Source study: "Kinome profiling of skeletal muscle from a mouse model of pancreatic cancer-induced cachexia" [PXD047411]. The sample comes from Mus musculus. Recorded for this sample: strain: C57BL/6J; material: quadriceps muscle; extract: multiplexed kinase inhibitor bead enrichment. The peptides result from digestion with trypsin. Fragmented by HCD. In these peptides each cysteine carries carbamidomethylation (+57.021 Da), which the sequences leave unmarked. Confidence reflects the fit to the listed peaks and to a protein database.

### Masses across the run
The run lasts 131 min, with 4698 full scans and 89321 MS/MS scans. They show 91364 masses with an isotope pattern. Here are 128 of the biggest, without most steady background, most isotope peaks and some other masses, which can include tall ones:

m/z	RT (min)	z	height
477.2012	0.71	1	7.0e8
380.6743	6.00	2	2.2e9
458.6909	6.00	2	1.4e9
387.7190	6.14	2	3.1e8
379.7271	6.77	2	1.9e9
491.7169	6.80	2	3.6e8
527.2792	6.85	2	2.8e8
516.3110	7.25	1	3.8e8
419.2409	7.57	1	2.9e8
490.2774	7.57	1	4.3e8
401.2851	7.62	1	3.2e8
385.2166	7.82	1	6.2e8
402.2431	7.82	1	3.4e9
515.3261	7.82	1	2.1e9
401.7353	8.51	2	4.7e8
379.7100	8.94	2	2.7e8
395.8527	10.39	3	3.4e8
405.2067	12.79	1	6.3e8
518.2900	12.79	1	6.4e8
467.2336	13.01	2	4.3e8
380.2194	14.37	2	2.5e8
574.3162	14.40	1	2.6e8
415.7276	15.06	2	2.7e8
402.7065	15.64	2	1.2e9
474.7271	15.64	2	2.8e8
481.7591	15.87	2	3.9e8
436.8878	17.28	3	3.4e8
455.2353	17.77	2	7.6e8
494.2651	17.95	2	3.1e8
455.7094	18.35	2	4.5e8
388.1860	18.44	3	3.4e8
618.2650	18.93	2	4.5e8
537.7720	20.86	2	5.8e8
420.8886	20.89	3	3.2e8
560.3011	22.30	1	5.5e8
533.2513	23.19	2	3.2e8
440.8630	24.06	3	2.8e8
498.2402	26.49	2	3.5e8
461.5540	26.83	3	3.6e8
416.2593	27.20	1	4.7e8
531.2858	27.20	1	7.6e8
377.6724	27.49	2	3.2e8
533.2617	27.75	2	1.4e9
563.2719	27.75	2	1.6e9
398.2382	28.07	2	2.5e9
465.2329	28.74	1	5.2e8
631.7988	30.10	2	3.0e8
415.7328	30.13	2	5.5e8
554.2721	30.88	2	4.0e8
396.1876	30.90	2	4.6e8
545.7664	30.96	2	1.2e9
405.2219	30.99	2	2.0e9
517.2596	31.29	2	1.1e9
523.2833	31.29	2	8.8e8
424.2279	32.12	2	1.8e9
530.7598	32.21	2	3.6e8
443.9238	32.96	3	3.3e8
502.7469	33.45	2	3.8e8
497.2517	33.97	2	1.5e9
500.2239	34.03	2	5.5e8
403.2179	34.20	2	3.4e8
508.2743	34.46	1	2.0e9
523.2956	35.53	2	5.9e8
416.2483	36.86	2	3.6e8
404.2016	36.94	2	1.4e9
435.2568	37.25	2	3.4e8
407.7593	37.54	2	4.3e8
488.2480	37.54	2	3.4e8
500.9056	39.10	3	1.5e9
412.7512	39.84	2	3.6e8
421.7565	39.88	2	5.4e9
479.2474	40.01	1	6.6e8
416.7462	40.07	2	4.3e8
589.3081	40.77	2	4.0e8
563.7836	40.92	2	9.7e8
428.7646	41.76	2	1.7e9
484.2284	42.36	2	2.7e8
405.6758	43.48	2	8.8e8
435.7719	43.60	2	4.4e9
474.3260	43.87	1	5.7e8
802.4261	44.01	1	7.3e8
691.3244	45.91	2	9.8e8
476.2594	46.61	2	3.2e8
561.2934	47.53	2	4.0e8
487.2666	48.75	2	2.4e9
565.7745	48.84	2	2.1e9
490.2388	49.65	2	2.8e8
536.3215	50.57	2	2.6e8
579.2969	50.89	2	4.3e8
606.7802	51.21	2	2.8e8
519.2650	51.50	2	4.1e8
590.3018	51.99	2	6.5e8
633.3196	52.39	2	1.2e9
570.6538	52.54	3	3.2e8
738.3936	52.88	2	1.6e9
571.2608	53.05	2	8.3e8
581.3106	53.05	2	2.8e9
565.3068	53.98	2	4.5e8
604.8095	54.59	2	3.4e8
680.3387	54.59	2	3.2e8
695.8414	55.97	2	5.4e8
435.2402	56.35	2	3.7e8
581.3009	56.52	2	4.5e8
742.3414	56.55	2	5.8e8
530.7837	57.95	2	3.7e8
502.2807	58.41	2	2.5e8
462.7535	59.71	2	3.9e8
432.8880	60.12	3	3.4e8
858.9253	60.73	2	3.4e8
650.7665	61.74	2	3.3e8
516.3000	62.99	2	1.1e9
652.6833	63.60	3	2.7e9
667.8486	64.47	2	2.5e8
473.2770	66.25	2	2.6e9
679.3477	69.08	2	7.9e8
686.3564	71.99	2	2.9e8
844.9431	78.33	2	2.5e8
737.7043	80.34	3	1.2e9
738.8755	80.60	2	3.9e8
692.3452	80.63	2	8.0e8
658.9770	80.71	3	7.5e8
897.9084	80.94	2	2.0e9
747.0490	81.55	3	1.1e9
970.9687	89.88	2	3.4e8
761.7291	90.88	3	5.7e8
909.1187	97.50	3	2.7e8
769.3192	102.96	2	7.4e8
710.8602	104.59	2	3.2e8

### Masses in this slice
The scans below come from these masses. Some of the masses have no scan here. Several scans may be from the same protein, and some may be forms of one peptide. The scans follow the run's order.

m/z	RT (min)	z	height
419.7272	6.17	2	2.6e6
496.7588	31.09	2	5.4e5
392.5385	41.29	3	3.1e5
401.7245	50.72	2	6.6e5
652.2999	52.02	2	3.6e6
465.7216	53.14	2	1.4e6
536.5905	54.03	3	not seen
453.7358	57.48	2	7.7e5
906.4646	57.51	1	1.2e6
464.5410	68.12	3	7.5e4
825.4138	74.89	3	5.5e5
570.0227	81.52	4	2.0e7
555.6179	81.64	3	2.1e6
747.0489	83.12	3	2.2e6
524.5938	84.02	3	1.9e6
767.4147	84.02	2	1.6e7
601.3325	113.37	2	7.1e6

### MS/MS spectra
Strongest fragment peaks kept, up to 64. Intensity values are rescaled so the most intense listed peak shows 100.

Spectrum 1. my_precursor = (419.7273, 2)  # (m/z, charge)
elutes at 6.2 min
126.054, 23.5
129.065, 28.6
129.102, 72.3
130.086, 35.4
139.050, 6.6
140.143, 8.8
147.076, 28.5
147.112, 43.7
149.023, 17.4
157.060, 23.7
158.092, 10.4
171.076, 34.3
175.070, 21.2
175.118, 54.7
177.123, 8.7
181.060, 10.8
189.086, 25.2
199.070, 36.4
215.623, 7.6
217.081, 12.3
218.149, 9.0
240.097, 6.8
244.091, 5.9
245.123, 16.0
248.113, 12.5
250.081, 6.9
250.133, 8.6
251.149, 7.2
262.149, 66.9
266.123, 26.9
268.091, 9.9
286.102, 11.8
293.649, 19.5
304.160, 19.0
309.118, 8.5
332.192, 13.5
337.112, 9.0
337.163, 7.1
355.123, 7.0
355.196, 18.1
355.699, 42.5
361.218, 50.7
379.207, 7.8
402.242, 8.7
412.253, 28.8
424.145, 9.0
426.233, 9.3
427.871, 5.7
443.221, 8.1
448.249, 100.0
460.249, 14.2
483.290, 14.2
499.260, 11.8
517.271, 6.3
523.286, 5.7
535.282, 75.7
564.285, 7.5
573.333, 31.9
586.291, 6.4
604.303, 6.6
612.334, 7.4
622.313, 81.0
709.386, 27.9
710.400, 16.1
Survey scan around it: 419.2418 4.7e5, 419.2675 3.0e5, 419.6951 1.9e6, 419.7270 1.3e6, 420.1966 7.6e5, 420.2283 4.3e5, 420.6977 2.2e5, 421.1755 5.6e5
Annotation: y1 175.12 | y4 460.25 | y5 573.33 | y6 2+ 355.70 | b2 266.12 | b3 379.21 | y1-NH3 158.09 | y4-NH3 443.22 | b2-H2O 248.11
Sequence: QHLPSTR
Confidence in the match: 98%
From: StAR-related lipid transfer protein 9 (Stard9, Q80TF6) (or a close relative)
Probably co-isolated: ESSSSVSR (2+, m/z 419.70): b2 217.08 | y2 262.15 | y3 361.22 | y4 448.25 | y5 535.28 | y6 622.31

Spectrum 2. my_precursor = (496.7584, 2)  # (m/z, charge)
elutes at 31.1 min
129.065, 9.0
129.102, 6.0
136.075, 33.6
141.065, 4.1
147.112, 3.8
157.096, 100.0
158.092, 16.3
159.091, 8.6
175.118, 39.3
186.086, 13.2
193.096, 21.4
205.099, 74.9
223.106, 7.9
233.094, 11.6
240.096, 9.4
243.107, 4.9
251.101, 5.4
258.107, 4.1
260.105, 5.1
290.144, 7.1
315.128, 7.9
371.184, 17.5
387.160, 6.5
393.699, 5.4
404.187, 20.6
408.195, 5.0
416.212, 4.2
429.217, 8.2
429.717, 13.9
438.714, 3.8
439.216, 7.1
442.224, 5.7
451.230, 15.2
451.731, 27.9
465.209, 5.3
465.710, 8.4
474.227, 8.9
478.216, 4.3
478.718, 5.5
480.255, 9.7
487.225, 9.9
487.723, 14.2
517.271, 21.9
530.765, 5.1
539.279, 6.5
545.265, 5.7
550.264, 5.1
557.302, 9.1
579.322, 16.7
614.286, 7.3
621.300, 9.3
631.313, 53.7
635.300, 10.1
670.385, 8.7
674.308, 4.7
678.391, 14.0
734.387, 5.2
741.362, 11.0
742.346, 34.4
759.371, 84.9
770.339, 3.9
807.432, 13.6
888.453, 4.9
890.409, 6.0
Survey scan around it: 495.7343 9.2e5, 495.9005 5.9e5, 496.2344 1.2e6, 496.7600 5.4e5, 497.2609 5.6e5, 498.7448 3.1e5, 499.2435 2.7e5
Annotation: y1 175.12 | y4 480.26 | y5 579.32 | y6 678.39 | y7 807.43 | b2 186.09 | b3 315.13 | a2 158.09 | Imm-Y 136.08
Sequence: NAEVVAAYR
Confidence in the match: 99%
From: Myosin-1 (Myh1, Q5SX40) (or a close relative)

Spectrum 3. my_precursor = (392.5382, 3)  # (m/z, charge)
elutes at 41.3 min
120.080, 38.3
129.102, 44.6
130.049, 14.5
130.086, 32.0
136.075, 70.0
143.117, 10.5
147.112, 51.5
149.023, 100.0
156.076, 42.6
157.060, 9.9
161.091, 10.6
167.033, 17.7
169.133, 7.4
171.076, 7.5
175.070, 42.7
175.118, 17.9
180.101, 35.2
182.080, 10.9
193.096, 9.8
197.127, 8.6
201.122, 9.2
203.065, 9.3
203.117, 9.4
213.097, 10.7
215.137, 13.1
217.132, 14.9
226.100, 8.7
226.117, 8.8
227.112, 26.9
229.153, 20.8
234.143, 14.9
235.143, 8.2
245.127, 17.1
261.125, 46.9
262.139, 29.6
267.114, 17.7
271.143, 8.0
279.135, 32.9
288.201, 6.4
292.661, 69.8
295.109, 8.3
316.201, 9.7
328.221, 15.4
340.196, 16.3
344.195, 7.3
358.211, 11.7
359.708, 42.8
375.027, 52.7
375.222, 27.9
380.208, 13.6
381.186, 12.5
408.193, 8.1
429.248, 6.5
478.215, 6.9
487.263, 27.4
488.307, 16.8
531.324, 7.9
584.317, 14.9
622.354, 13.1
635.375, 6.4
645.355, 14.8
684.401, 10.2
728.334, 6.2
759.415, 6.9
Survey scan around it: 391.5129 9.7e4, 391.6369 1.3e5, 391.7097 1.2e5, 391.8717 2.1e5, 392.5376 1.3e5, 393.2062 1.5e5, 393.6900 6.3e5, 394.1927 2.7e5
Annotation: y1 147.11 | y2 234.14 | y5 622.35 | y6 759.42 | y6 2+ 380.21 | y1-H2O 129.10 | y1-NH3 130.09 | b2-H2O 171.08 | a2 161.09 | Imm-F 120.08
Sequence: TSDLHFQISK
Confidence in the match: 75%
From: Heterogeneous nuclear ribonucleoprotein U-like protein 2 (Hnrnpul2, Q00PI9), if the peptide is right

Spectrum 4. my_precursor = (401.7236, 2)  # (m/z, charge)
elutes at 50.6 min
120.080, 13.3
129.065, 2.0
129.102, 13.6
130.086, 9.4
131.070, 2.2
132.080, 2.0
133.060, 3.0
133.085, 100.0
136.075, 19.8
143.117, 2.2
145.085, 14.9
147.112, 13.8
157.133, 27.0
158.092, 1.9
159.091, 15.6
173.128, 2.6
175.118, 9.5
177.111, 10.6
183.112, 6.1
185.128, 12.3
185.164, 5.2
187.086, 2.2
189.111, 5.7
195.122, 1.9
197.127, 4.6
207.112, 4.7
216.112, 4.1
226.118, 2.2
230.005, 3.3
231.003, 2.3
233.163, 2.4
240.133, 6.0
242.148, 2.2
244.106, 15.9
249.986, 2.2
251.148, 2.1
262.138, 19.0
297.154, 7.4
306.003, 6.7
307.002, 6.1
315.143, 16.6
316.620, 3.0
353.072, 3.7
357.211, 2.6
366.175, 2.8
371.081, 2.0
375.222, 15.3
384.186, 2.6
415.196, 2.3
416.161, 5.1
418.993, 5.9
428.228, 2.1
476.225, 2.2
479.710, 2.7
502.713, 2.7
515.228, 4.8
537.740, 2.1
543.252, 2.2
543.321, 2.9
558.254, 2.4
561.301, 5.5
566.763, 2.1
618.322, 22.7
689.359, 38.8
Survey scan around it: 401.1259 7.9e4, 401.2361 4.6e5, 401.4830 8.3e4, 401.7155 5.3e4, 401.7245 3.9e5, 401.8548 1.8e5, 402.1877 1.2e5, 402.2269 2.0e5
Annotation: y1 147.11 | y2 262.14 | y3 375.22 | y4 561.30 | y5 618.32 | y6 689.36 | b2 185.13 | b3 242.15 | b4 428.23 | y1-H2O 129.10 | y1-NH3 130.09 | y3-H2O 357.21 | a2 157.13 | AGW internal 315.14 | WLD internal 415.20 | Imm-W 159.09
Sequence: IAGWLDK
Confidence in the match: 99%
From: Myosin-1 (Myh1, Q5SX40)

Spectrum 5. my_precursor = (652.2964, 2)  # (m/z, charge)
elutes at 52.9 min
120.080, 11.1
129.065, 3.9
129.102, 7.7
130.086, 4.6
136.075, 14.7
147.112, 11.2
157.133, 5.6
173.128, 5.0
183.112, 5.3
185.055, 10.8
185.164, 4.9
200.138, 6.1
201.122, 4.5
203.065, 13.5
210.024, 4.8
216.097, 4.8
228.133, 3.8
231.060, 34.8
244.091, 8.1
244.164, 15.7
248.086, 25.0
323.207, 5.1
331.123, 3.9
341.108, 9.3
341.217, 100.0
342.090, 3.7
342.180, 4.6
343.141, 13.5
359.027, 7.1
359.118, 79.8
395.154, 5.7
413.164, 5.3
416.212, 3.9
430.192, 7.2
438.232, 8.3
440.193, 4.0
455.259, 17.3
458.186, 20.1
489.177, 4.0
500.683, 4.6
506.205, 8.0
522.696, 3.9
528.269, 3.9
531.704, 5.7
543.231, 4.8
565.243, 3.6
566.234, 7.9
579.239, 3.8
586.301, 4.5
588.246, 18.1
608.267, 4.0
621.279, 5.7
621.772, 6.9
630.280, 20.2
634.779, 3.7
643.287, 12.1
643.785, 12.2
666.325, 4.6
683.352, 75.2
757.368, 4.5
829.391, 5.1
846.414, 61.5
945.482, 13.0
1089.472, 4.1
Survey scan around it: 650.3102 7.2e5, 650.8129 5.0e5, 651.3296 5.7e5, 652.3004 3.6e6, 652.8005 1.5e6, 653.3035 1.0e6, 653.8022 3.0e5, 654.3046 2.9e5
Annotation: y1 147.11 | y2 244.16 | y3 341.22 | y4 455.26 | y5 586.30 | y6 683.35 | y6 2+ 342.18 | y7 846.41 | y8 945.48 | b2 231.06 | b3 359.12 | b4 458.19 | y1-H2O 129.10 | y1-NH3 130.09 | y3-H2O 323.21 | y4-NH3 438.23 | y6-NH3 666.33 | y7-NH3 829.39 | b3-H2O 341.11 | b3-NH3 342.09 | a2 203.07 | a3 331.12 | a4 430.19 | precursor-NH3 2+ 643.79 | QV-CO internal 200.14 | DQ-CO internal 216.10 | QV internal 228.13 | DQ internal 244.09 | PMN internal 343.14 | PMNP internal 440.19 | YPMN internal 506.21 | Imm-Y 136.08
Sequence: DDQVYPMNPPK
Confidence in the match: 99%
From: Myosin-1 (Myh1, Q5SX40)

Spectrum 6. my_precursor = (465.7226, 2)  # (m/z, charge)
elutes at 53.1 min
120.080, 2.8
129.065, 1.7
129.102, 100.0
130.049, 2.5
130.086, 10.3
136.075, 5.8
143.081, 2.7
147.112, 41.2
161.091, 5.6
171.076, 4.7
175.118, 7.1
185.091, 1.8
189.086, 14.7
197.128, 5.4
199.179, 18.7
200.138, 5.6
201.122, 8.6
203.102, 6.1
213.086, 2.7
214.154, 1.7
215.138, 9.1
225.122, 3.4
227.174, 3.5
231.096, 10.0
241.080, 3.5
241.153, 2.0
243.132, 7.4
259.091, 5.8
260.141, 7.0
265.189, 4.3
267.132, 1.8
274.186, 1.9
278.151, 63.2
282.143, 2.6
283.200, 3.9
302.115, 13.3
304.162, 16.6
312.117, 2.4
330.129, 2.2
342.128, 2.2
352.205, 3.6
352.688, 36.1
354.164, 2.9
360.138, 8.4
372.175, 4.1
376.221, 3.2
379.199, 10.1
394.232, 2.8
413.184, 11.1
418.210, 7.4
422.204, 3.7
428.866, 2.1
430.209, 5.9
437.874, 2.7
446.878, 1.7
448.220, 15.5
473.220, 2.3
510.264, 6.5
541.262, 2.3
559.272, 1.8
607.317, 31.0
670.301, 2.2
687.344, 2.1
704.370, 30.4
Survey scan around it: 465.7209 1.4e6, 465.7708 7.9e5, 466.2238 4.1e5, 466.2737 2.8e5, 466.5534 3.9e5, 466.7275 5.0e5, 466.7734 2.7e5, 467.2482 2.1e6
Annotation: -
Sequence: none found

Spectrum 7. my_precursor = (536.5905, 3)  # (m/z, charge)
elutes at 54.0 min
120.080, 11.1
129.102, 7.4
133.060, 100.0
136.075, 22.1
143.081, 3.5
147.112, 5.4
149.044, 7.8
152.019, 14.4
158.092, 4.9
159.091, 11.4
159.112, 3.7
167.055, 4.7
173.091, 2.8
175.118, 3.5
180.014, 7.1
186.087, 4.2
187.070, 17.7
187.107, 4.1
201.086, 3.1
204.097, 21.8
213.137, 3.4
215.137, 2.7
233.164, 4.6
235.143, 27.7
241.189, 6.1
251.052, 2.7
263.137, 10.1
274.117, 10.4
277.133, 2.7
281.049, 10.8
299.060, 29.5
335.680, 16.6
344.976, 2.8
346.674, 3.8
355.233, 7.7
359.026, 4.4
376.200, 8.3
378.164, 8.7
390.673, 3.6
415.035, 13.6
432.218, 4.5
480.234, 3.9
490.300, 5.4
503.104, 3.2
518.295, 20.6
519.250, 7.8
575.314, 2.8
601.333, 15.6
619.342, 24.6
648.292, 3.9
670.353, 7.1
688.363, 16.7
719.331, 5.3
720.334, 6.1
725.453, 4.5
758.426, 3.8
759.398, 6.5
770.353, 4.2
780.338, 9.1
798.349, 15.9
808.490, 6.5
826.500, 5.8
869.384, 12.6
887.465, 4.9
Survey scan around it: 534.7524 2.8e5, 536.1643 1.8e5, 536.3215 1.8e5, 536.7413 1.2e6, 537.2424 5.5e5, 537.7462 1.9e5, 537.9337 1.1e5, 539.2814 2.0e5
Annotation: y1 147.11 | y6 432.22 | y7 519.25 | y8 648.29 | y9 719.33 | y1-H2O 129.10 | y2-NH3 187.11 | a2 233.16 | Imm-F 120.08
Sequence: LFSGAAAAAEAESGGGGGK
Confidence in the match: 90%
From: Myosin-1 (Myh1, Q5SX40)

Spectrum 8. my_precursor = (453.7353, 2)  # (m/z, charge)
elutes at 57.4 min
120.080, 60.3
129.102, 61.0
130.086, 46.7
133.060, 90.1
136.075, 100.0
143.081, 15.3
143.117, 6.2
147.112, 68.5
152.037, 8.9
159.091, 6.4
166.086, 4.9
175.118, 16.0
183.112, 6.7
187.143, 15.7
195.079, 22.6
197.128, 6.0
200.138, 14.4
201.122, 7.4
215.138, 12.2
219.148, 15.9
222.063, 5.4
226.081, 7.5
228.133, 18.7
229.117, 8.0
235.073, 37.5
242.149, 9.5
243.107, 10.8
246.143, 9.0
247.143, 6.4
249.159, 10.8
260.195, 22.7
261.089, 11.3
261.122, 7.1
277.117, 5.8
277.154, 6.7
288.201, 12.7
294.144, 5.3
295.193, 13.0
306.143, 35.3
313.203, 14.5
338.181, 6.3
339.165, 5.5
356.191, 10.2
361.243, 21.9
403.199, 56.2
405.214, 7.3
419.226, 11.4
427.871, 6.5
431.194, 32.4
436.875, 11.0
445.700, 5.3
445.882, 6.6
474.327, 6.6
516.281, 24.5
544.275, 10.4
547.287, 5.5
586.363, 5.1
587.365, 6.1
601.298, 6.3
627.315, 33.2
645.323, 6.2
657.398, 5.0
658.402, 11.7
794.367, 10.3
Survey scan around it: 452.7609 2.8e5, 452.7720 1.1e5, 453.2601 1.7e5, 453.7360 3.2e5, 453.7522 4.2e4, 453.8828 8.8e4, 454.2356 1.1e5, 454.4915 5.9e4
Annotation: y1 133.06 | y2 246.14 | b2 143.08 | b3 306.14 | b4 419.23 | b5 547.29 | y2-H2O 228.13 | y2-NH3 229.12 | LQN internal 356.19 | YLQ internal 405.21 | Imm-Y 136.08
Sequence: AAYLQNLN
Confidence in the match: 99%
From: Myosin-1 (Myh1, Q5SX40)

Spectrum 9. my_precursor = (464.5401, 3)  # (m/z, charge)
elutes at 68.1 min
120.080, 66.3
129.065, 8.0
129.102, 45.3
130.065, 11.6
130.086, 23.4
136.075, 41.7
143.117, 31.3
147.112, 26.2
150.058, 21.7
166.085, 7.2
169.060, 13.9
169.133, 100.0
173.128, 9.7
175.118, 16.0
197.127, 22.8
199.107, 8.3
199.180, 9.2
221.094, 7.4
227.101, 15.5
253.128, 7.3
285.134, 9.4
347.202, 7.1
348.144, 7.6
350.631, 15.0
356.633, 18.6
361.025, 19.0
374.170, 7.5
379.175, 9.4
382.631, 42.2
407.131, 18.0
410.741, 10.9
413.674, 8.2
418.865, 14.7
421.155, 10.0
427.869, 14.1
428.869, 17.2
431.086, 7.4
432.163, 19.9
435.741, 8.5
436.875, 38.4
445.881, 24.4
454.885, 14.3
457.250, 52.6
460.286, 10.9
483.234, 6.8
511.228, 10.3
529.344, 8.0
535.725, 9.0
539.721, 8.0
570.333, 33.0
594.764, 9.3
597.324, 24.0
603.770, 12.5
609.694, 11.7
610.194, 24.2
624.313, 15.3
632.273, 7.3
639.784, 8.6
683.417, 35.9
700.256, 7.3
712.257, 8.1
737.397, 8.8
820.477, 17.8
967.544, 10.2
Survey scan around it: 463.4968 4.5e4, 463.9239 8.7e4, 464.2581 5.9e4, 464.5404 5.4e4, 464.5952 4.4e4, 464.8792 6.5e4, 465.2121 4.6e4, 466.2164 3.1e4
Annotation: y1 147.11 | y10 2+ 603.77 | b6 712.26 | y1-H2O 129.10 | y1-NH3 130.09 | y10-H2O 2+ 594.76 | b2-NH3 169.06 | Imm-F 120.08 | Imm-Y 136.08
Sequence: GQPYIDEVGTFK with a calcium ion in place of two protons (+37.947 Da); the site is not settled
Confidence in the match: 40%
From: a variant or close relative of Myelin protein P0 (Mpz, P27573), if the peptide is right

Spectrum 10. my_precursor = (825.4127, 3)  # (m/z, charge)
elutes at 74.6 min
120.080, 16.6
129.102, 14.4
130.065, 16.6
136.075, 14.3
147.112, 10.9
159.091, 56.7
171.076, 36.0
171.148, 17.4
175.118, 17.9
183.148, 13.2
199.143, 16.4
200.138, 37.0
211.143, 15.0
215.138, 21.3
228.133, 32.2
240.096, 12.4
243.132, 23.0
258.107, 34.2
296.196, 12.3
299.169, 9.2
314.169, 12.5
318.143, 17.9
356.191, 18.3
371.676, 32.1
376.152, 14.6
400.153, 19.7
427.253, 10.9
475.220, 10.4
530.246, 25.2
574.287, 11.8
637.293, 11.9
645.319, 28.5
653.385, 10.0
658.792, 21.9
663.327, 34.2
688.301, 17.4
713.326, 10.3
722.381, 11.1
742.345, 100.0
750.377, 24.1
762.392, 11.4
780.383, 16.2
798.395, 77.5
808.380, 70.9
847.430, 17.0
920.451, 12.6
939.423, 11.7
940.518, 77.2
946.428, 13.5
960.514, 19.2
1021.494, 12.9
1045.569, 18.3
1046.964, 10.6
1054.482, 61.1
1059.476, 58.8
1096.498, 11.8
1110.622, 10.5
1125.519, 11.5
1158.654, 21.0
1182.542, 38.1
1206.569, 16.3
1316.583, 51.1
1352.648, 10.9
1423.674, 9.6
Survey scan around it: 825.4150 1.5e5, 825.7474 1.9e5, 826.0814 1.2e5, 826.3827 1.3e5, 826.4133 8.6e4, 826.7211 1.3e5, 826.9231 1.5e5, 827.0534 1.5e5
Annotation: y1 175.12 | y4 475.22 | y7 742.35 | y7 2+ 371.68 | y9 946.43 | y10 1059.48 | y10 2+ 530.25 | y13 1316.58 | y13 2+ 658.79 | b2 199.14 | b3 296.20 | b12 1045.57 | b13 1158.65 | a2 171.15 | P(ox)GS-H2O internal 240.10 | P(ox)GS internal 258.11 | P(ox)GF internal 318.14 | Imm-F 120.08
Sequence: VVPLP(ox)GPP(ox)GAAGLP(ox)GSP(ox)GFP(ox)GPQGDR
Confidence in the match: 30%
From: Collagen alpha-1(IV) chain (Col4a1, P02463), if the peptide is right

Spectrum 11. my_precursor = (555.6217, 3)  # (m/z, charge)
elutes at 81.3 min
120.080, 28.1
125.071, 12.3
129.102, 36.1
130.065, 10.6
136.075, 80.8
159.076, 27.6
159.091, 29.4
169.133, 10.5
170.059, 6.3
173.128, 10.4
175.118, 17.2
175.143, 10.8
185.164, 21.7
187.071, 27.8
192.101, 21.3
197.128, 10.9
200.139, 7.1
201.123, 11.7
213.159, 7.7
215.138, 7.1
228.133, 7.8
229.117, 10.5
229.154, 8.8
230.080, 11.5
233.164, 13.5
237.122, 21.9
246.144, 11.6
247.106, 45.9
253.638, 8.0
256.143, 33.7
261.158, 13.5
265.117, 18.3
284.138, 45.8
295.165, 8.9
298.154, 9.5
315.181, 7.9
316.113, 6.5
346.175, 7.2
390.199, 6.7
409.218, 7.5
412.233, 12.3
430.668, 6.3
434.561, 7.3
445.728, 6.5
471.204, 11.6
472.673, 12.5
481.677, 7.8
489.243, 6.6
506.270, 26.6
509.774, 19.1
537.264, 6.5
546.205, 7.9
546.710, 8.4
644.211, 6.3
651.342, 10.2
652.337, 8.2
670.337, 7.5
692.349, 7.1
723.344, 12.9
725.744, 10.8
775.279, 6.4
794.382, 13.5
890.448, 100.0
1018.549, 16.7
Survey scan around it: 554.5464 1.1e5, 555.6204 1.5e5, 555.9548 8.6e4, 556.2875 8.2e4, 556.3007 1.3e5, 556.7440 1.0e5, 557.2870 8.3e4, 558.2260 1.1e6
Annotation: y1 175.12 | y3 409.22 | y4 506.27 | y4 2+ 253.64 | y5 692.35 | y7 890.45 | y7 2+ 445.73 | y8 1018.55 | y8 2+ 509.77 | y10 2+ 651.34 | y10 3+ 434.56 | b2 265.12 | y4-NH3 489.24 | b2-H2O 247.11 | b3-H2O 346.18 | a2 237.12 | VP-CO internal 169.13 | TV-CO internal 173.13 | VP internal 197.13 | TV internal 201.12 | PW-CO internal 256.14 | PW internal 284.14 | WK internal 315.18 | PWK internal 412.23 | Imm-Y 136.08 | Imm-W 159.09
Sequence: YTVPWKPTWPAYR
Confidence in the match: 99%
From: Serine protease 23 (Prss23, Q9D6X6)

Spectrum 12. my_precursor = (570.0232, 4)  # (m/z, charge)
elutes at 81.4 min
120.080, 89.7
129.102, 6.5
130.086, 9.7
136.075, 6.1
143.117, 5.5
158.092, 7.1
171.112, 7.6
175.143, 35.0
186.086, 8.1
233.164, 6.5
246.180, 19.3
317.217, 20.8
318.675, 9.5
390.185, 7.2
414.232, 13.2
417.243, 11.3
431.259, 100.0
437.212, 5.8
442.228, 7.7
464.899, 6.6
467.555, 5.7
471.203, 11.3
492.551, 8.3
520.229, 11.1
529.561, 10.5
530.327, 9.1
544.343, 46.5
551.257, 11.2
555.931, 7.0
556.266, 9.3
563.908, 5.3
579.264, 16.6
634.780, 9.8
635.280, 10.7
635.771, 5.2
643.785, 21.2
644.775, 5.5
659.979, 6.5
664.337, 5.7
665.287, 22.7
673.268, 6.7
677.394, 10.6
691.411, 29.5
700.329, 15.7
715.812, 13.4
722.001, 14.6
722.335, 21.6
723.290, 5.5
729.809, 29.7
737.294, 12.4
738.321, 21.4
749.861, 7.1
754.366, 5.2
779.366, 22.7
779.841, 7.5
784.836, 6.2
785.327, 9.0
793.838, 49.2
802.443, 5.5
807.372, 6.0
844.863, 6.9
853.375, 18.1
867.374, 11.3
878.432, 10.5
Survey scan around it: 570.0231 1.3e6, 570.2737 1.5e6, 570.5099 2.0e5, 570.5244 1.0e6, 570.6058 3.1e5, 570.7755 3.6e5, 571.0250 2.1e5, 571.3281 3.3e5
Annotation: -
Sequence: no peptide assigned

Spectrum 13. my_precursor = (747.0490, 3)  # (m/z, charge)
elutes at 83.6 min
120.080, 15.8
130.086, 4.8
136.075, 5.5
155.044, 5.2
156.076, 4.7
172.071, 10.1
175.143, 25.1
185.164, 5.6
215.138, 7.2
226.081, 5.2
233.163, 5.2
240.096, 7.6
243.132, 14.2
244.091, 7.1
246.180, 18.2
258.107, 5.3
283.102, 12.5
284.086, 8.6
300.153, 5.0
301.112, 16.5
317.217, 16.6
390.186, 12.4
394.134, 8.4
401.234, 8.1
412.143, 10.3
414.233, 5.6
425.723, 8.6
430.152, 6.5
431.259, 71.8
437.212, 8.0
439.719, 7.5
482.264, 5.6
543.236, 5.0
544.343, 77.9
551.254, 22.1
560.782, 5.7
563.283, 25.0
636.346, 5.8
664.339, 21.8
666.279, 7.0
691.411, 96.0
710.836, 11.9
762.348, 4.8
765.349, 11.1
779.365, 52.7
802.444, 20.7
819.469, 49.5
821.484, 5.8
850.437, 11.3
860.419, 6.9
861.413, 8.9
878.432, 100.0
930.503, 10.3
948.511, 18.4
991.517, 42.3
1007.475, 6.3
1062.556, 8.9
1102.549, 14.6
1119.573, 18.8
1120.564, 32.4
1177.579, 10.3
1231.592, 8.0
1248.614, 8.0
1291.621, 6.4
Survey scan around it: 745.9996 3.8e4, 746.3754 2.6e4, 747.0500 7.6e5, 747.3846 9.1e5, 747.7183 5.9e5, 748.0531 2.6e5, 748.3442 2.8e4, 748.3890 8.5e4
Annotation: y3 317.22 | y7 819.47 | y9 991.52 | b7 779.37 | b7 2+ 390.19 | b8 878.43 | b8 2+ 439.72 | b11 1248.61 | b13 2+ 710.84 | y1-NH3 130.09 | y7-NH3 802.44 | b7-NH3 762.35 | b8-H2O 860.42 | b8-NH3 861.41 | b11-NH3 1231.59 | a8 850.44 | ELG internal 300.15
Sequence: NKDGHINVQELGDVM(ox)KQLGK
Confidence in the match: 40%
Other contenders: NKDGHINVQLEGDVM(ox)KQLGK (prob. 10%)
Two adjacent residues could be the other way round.
From: Calm5 protein (Calm5, B9EI00), if the peptide is right

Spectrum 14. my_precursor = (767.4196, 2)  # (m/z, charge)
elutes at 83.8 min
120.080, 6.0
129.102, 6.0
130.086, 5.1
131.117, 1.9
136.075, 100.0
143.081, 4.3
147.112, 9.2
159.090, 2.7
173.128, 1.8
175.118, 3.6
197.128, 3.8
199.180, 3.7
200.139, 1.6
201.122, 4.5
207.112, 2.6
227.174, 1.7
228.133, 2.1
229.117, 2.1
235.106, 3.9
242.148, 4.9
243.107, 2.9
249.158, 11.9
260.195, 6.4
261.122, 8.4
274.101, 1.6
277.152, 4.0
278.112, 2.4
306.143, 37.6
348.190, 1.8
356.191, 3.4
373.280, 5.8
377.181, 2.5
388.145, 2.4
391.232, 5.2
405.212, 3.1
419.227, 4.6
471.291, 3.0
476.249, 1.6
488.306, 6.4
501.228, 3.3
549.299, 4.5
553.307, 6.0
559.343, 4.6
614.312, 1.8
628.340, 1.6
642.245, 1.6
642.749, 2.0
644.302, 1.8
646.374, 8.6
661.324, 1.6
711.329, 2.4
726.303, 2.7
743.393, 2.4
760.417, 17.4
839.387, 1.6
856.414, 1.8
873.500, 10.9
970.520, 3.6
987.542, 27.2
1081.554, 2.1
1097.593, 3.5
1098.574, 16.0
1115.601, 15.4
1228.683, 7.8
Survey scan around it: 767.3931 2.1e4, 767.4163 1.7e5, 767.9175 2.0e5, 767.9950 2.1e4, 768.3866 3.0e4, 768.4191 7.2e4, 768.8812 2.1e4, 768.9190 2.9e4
Against scan 8, the neutral mass is about 627.37 Da heavier. The peaks in common include that scan's b2, b3 and b4. Moved by the same mass: scan 8's y1 to 760.42 (y7 here), y2 to 873.50 (y8 here).
Annotation: y1 147.11 | y2 260.20 | y3 373.28 | y4 488.31 | y5 559.34 | y6 646.37 | y7 760.42 | y8 873.50 | y9 987.54 | y10 1115.60 | y11 1228.68 | b2 143.08 | b3 306.14 | b4 419.23 | b6 661.32 | y1-H2O 129.10 | y1-NH3 130.09 | y7-NH3 743.39 | y9-NH3 970.52 | y10-H2O 1097.59 | y10-NH3 1098.57 | y10-H2O 2+ 549.30 | b6-NH3 644.30 | a4 391.23 | LL-CO internal 199.18 | NL-CO internal 200.14 | DL-CO internal 201.12 | AY-CO internal 207.11 | LL internal 227.17 | NL internal 228.13 | DL internal 229.12 | AY internal 235.11 | LQ internal 242.15 | QN internal 243.11 | YL-CO internal 249.16 | SAD internal 274.10 | YL internal 277.15 | AYL internal 348.19 | LQN internal 356.19 | NSAD internal 388.15 | YLQ internal 405.21 | AYLQ internal 476.25 | Imm-Y 136.08
Sequence: AAYLQNLNSADLLK
Confidence in the match: 90%
From: Myosin-1 (Myh1, Q5SX40)

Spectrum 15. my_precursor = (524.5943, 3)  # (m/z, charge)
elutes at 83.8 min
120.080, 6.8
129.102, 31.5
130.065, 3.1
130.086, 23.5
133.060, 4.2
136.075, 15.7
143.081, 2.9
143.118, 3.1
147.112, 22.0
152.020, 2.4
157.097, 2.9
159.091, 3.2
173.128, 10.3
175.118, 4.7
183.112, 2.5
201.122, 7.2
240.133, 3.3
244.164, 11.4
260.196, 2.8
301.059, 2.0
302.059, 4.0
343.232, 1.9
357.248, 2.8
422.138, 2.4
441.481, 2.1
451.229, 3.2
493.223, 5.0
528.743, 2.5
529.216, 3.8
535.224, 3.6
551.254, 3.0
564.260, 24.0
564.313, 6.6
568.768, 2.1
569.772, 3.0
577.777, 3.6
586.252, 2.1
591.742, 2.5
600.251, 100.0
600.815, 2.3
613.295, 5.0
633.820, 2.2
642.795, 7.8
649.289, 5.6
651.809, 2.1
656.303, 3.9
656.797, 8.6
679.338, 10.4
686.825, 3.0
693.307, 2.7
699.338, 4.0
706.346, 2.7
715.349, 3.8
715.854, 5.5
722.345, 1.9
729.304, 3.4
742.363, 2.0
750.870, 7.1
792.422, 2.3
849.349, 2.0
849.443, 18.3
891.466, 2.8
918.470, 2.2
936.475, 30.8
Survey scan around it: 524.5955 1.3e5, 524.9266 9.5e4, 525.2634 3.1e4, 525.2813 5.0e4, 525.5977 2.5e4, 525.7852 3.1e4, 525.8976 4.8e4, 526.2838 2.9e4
Annotation: y1 147.11 | y2 260.20 | y11 2+ 633.82 | y12 2+ 715.35 | y13 2+ 750.87 | b2 143.08 | y1-H2O 129.10 | y1-NH3 130.09 | y10-NH3 2+ 568.77 | y12-H2O 2+ 706.35 | y13-NH3 2+ 742.36 | Imm-Y 136.08 | y12 2+ isotope 715.85
Sequence: AAYLQNLNSADLLK with a calcium ion in place of two protons (+37.947 Da); the site is not settled
Confidence in the match: 40%
From: Myosin-1 (Myh1, Q5SX40), if the peptide is right

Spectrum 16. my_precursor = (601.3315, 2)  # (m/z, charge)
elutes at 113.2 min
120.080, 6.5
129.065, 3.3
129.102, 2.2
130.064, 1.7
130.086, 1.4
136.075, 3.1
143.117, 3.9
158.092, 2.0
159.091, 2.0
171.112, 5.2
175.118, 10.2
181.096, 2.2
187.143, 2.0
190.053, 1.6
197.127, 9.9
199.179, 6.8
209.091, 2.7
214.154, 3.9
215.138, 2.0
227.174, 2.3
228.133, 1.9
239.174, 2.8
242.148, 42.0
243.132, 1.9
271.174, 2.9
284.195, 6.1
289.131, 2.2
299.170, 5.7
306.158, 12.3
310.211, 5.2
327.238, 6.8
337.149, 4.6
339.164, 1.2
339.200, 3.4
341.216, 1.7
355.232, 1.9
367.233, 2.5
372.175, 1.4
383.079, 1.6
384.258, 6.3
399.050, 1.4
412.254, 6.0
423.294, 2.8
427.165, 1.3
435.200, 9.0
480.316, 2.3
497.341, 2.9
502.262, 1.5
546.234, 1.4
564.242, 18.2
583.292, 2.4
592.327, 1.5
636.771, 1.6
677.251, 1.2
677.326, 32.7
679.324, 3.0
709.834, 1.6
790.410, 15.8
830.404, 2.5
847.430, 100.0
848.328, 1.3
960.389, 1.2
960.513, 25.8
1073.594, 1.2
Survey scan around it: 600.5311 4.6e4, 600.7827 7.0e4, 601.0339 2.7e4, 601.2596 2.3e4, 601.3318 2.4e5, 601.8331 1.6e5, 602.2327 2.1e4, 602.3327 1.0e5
Annotation: y1 175.12 | y2 306.16 | y3 435.20 | y4 564.24 | y5 677.33 | y5 2+ 339.16 | y6 790.41 | y7 847.43 | y8 960.51 | y9 1073.59 | b2 129.07 | b3 242.15 | b4 355.23 | b5 412.25 | y1-NH3 158.09 | y2-NH3 289.13 | y4-H2O 546.23 | y7-NH3 830.40 | a3 214.15 | a4 327.24 | a5 384.26 | precursor-H2O 2+ 592.33 | GL-CO internal 143.12 | GL internal 171.11 | LL-CO internal 199.18 | LE-CO internal 215.14 | LL internal 227.17 | LE internal 243.13 | GLL internal 284.20 | GLLG internal 341.22 | LEE internal 372.18
Sequence: AGLLGLLEEMR
Confidence in the match: 99%
From: Myosin-1 (Myh1, Q5SX40) (or a close relative)

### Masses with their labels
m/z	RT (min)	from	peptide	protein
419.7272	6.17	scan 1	QHLPSTR	Stard9 (or a close relative)
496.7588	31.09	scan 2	NAEVVAAYR	Myh1 (or a close relative)
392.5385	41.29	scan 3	TSDLHFQISK (uncertain)	Hnrnpul2, if the peptide is right
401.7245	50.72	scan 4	IAGWLDK	Myh1
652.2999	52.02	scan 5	DDQVYPMNPPK	Myh1
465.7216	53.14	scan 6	unlabelled	-
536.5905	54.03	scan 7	LFSGAAAAAEAESGGGGGK	Myh1
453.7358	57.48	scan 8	AAYLQNLN	Myh1
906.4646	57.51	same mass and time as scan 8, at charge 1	AAYLQNLN	Myh1
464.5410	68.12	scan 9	GQPYIDEVGTFK and a calcium ion in place of two protons (+37.947 Da), position not fixed by the fragments (only a guess)	a variant or close relative of Mpz, if the peptide is right
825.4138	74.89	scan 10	VVPLP(ox)GPP(ox)GAAGLP(ox)GSP(ox)GFP(ox)GPQGDR (only a guess)	Col4a1, if the peptide is right
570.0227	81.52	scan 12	unlabelled	-
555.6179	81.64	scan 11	YTVPWKPTWPAYR	Prss23
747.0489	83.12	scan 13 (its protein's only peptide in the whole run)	NKDGHINVQELGDVM(ox)KQLGK (only a guess)	Calm5, if the peptide is right (rests on one peptide)
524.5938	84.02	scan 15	AAYLQNLNSADLLK, carrying a calcium ion in place of two protons (+37.947 Da) at an undetermined site (only a guess)	Myh1, if the peptide is right
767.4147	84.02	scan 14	AAYLQNLNSADLLK	Myh1
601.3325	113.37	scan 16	AGLLGLLEEMR	Myh1 (or a close relative)

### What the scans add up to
- Scans 2, 4, 5, 7, 8, 14 and 16: 7 peptides of Myosin-1 (Myh1, Q5SX40). These scans cover residues 74-84, 136-144, 387-400, 593-599, 623-641 and 774-784 of its 1942 residues. 2 of the peptides could also come from a close relative. Scan 15 may belong here too.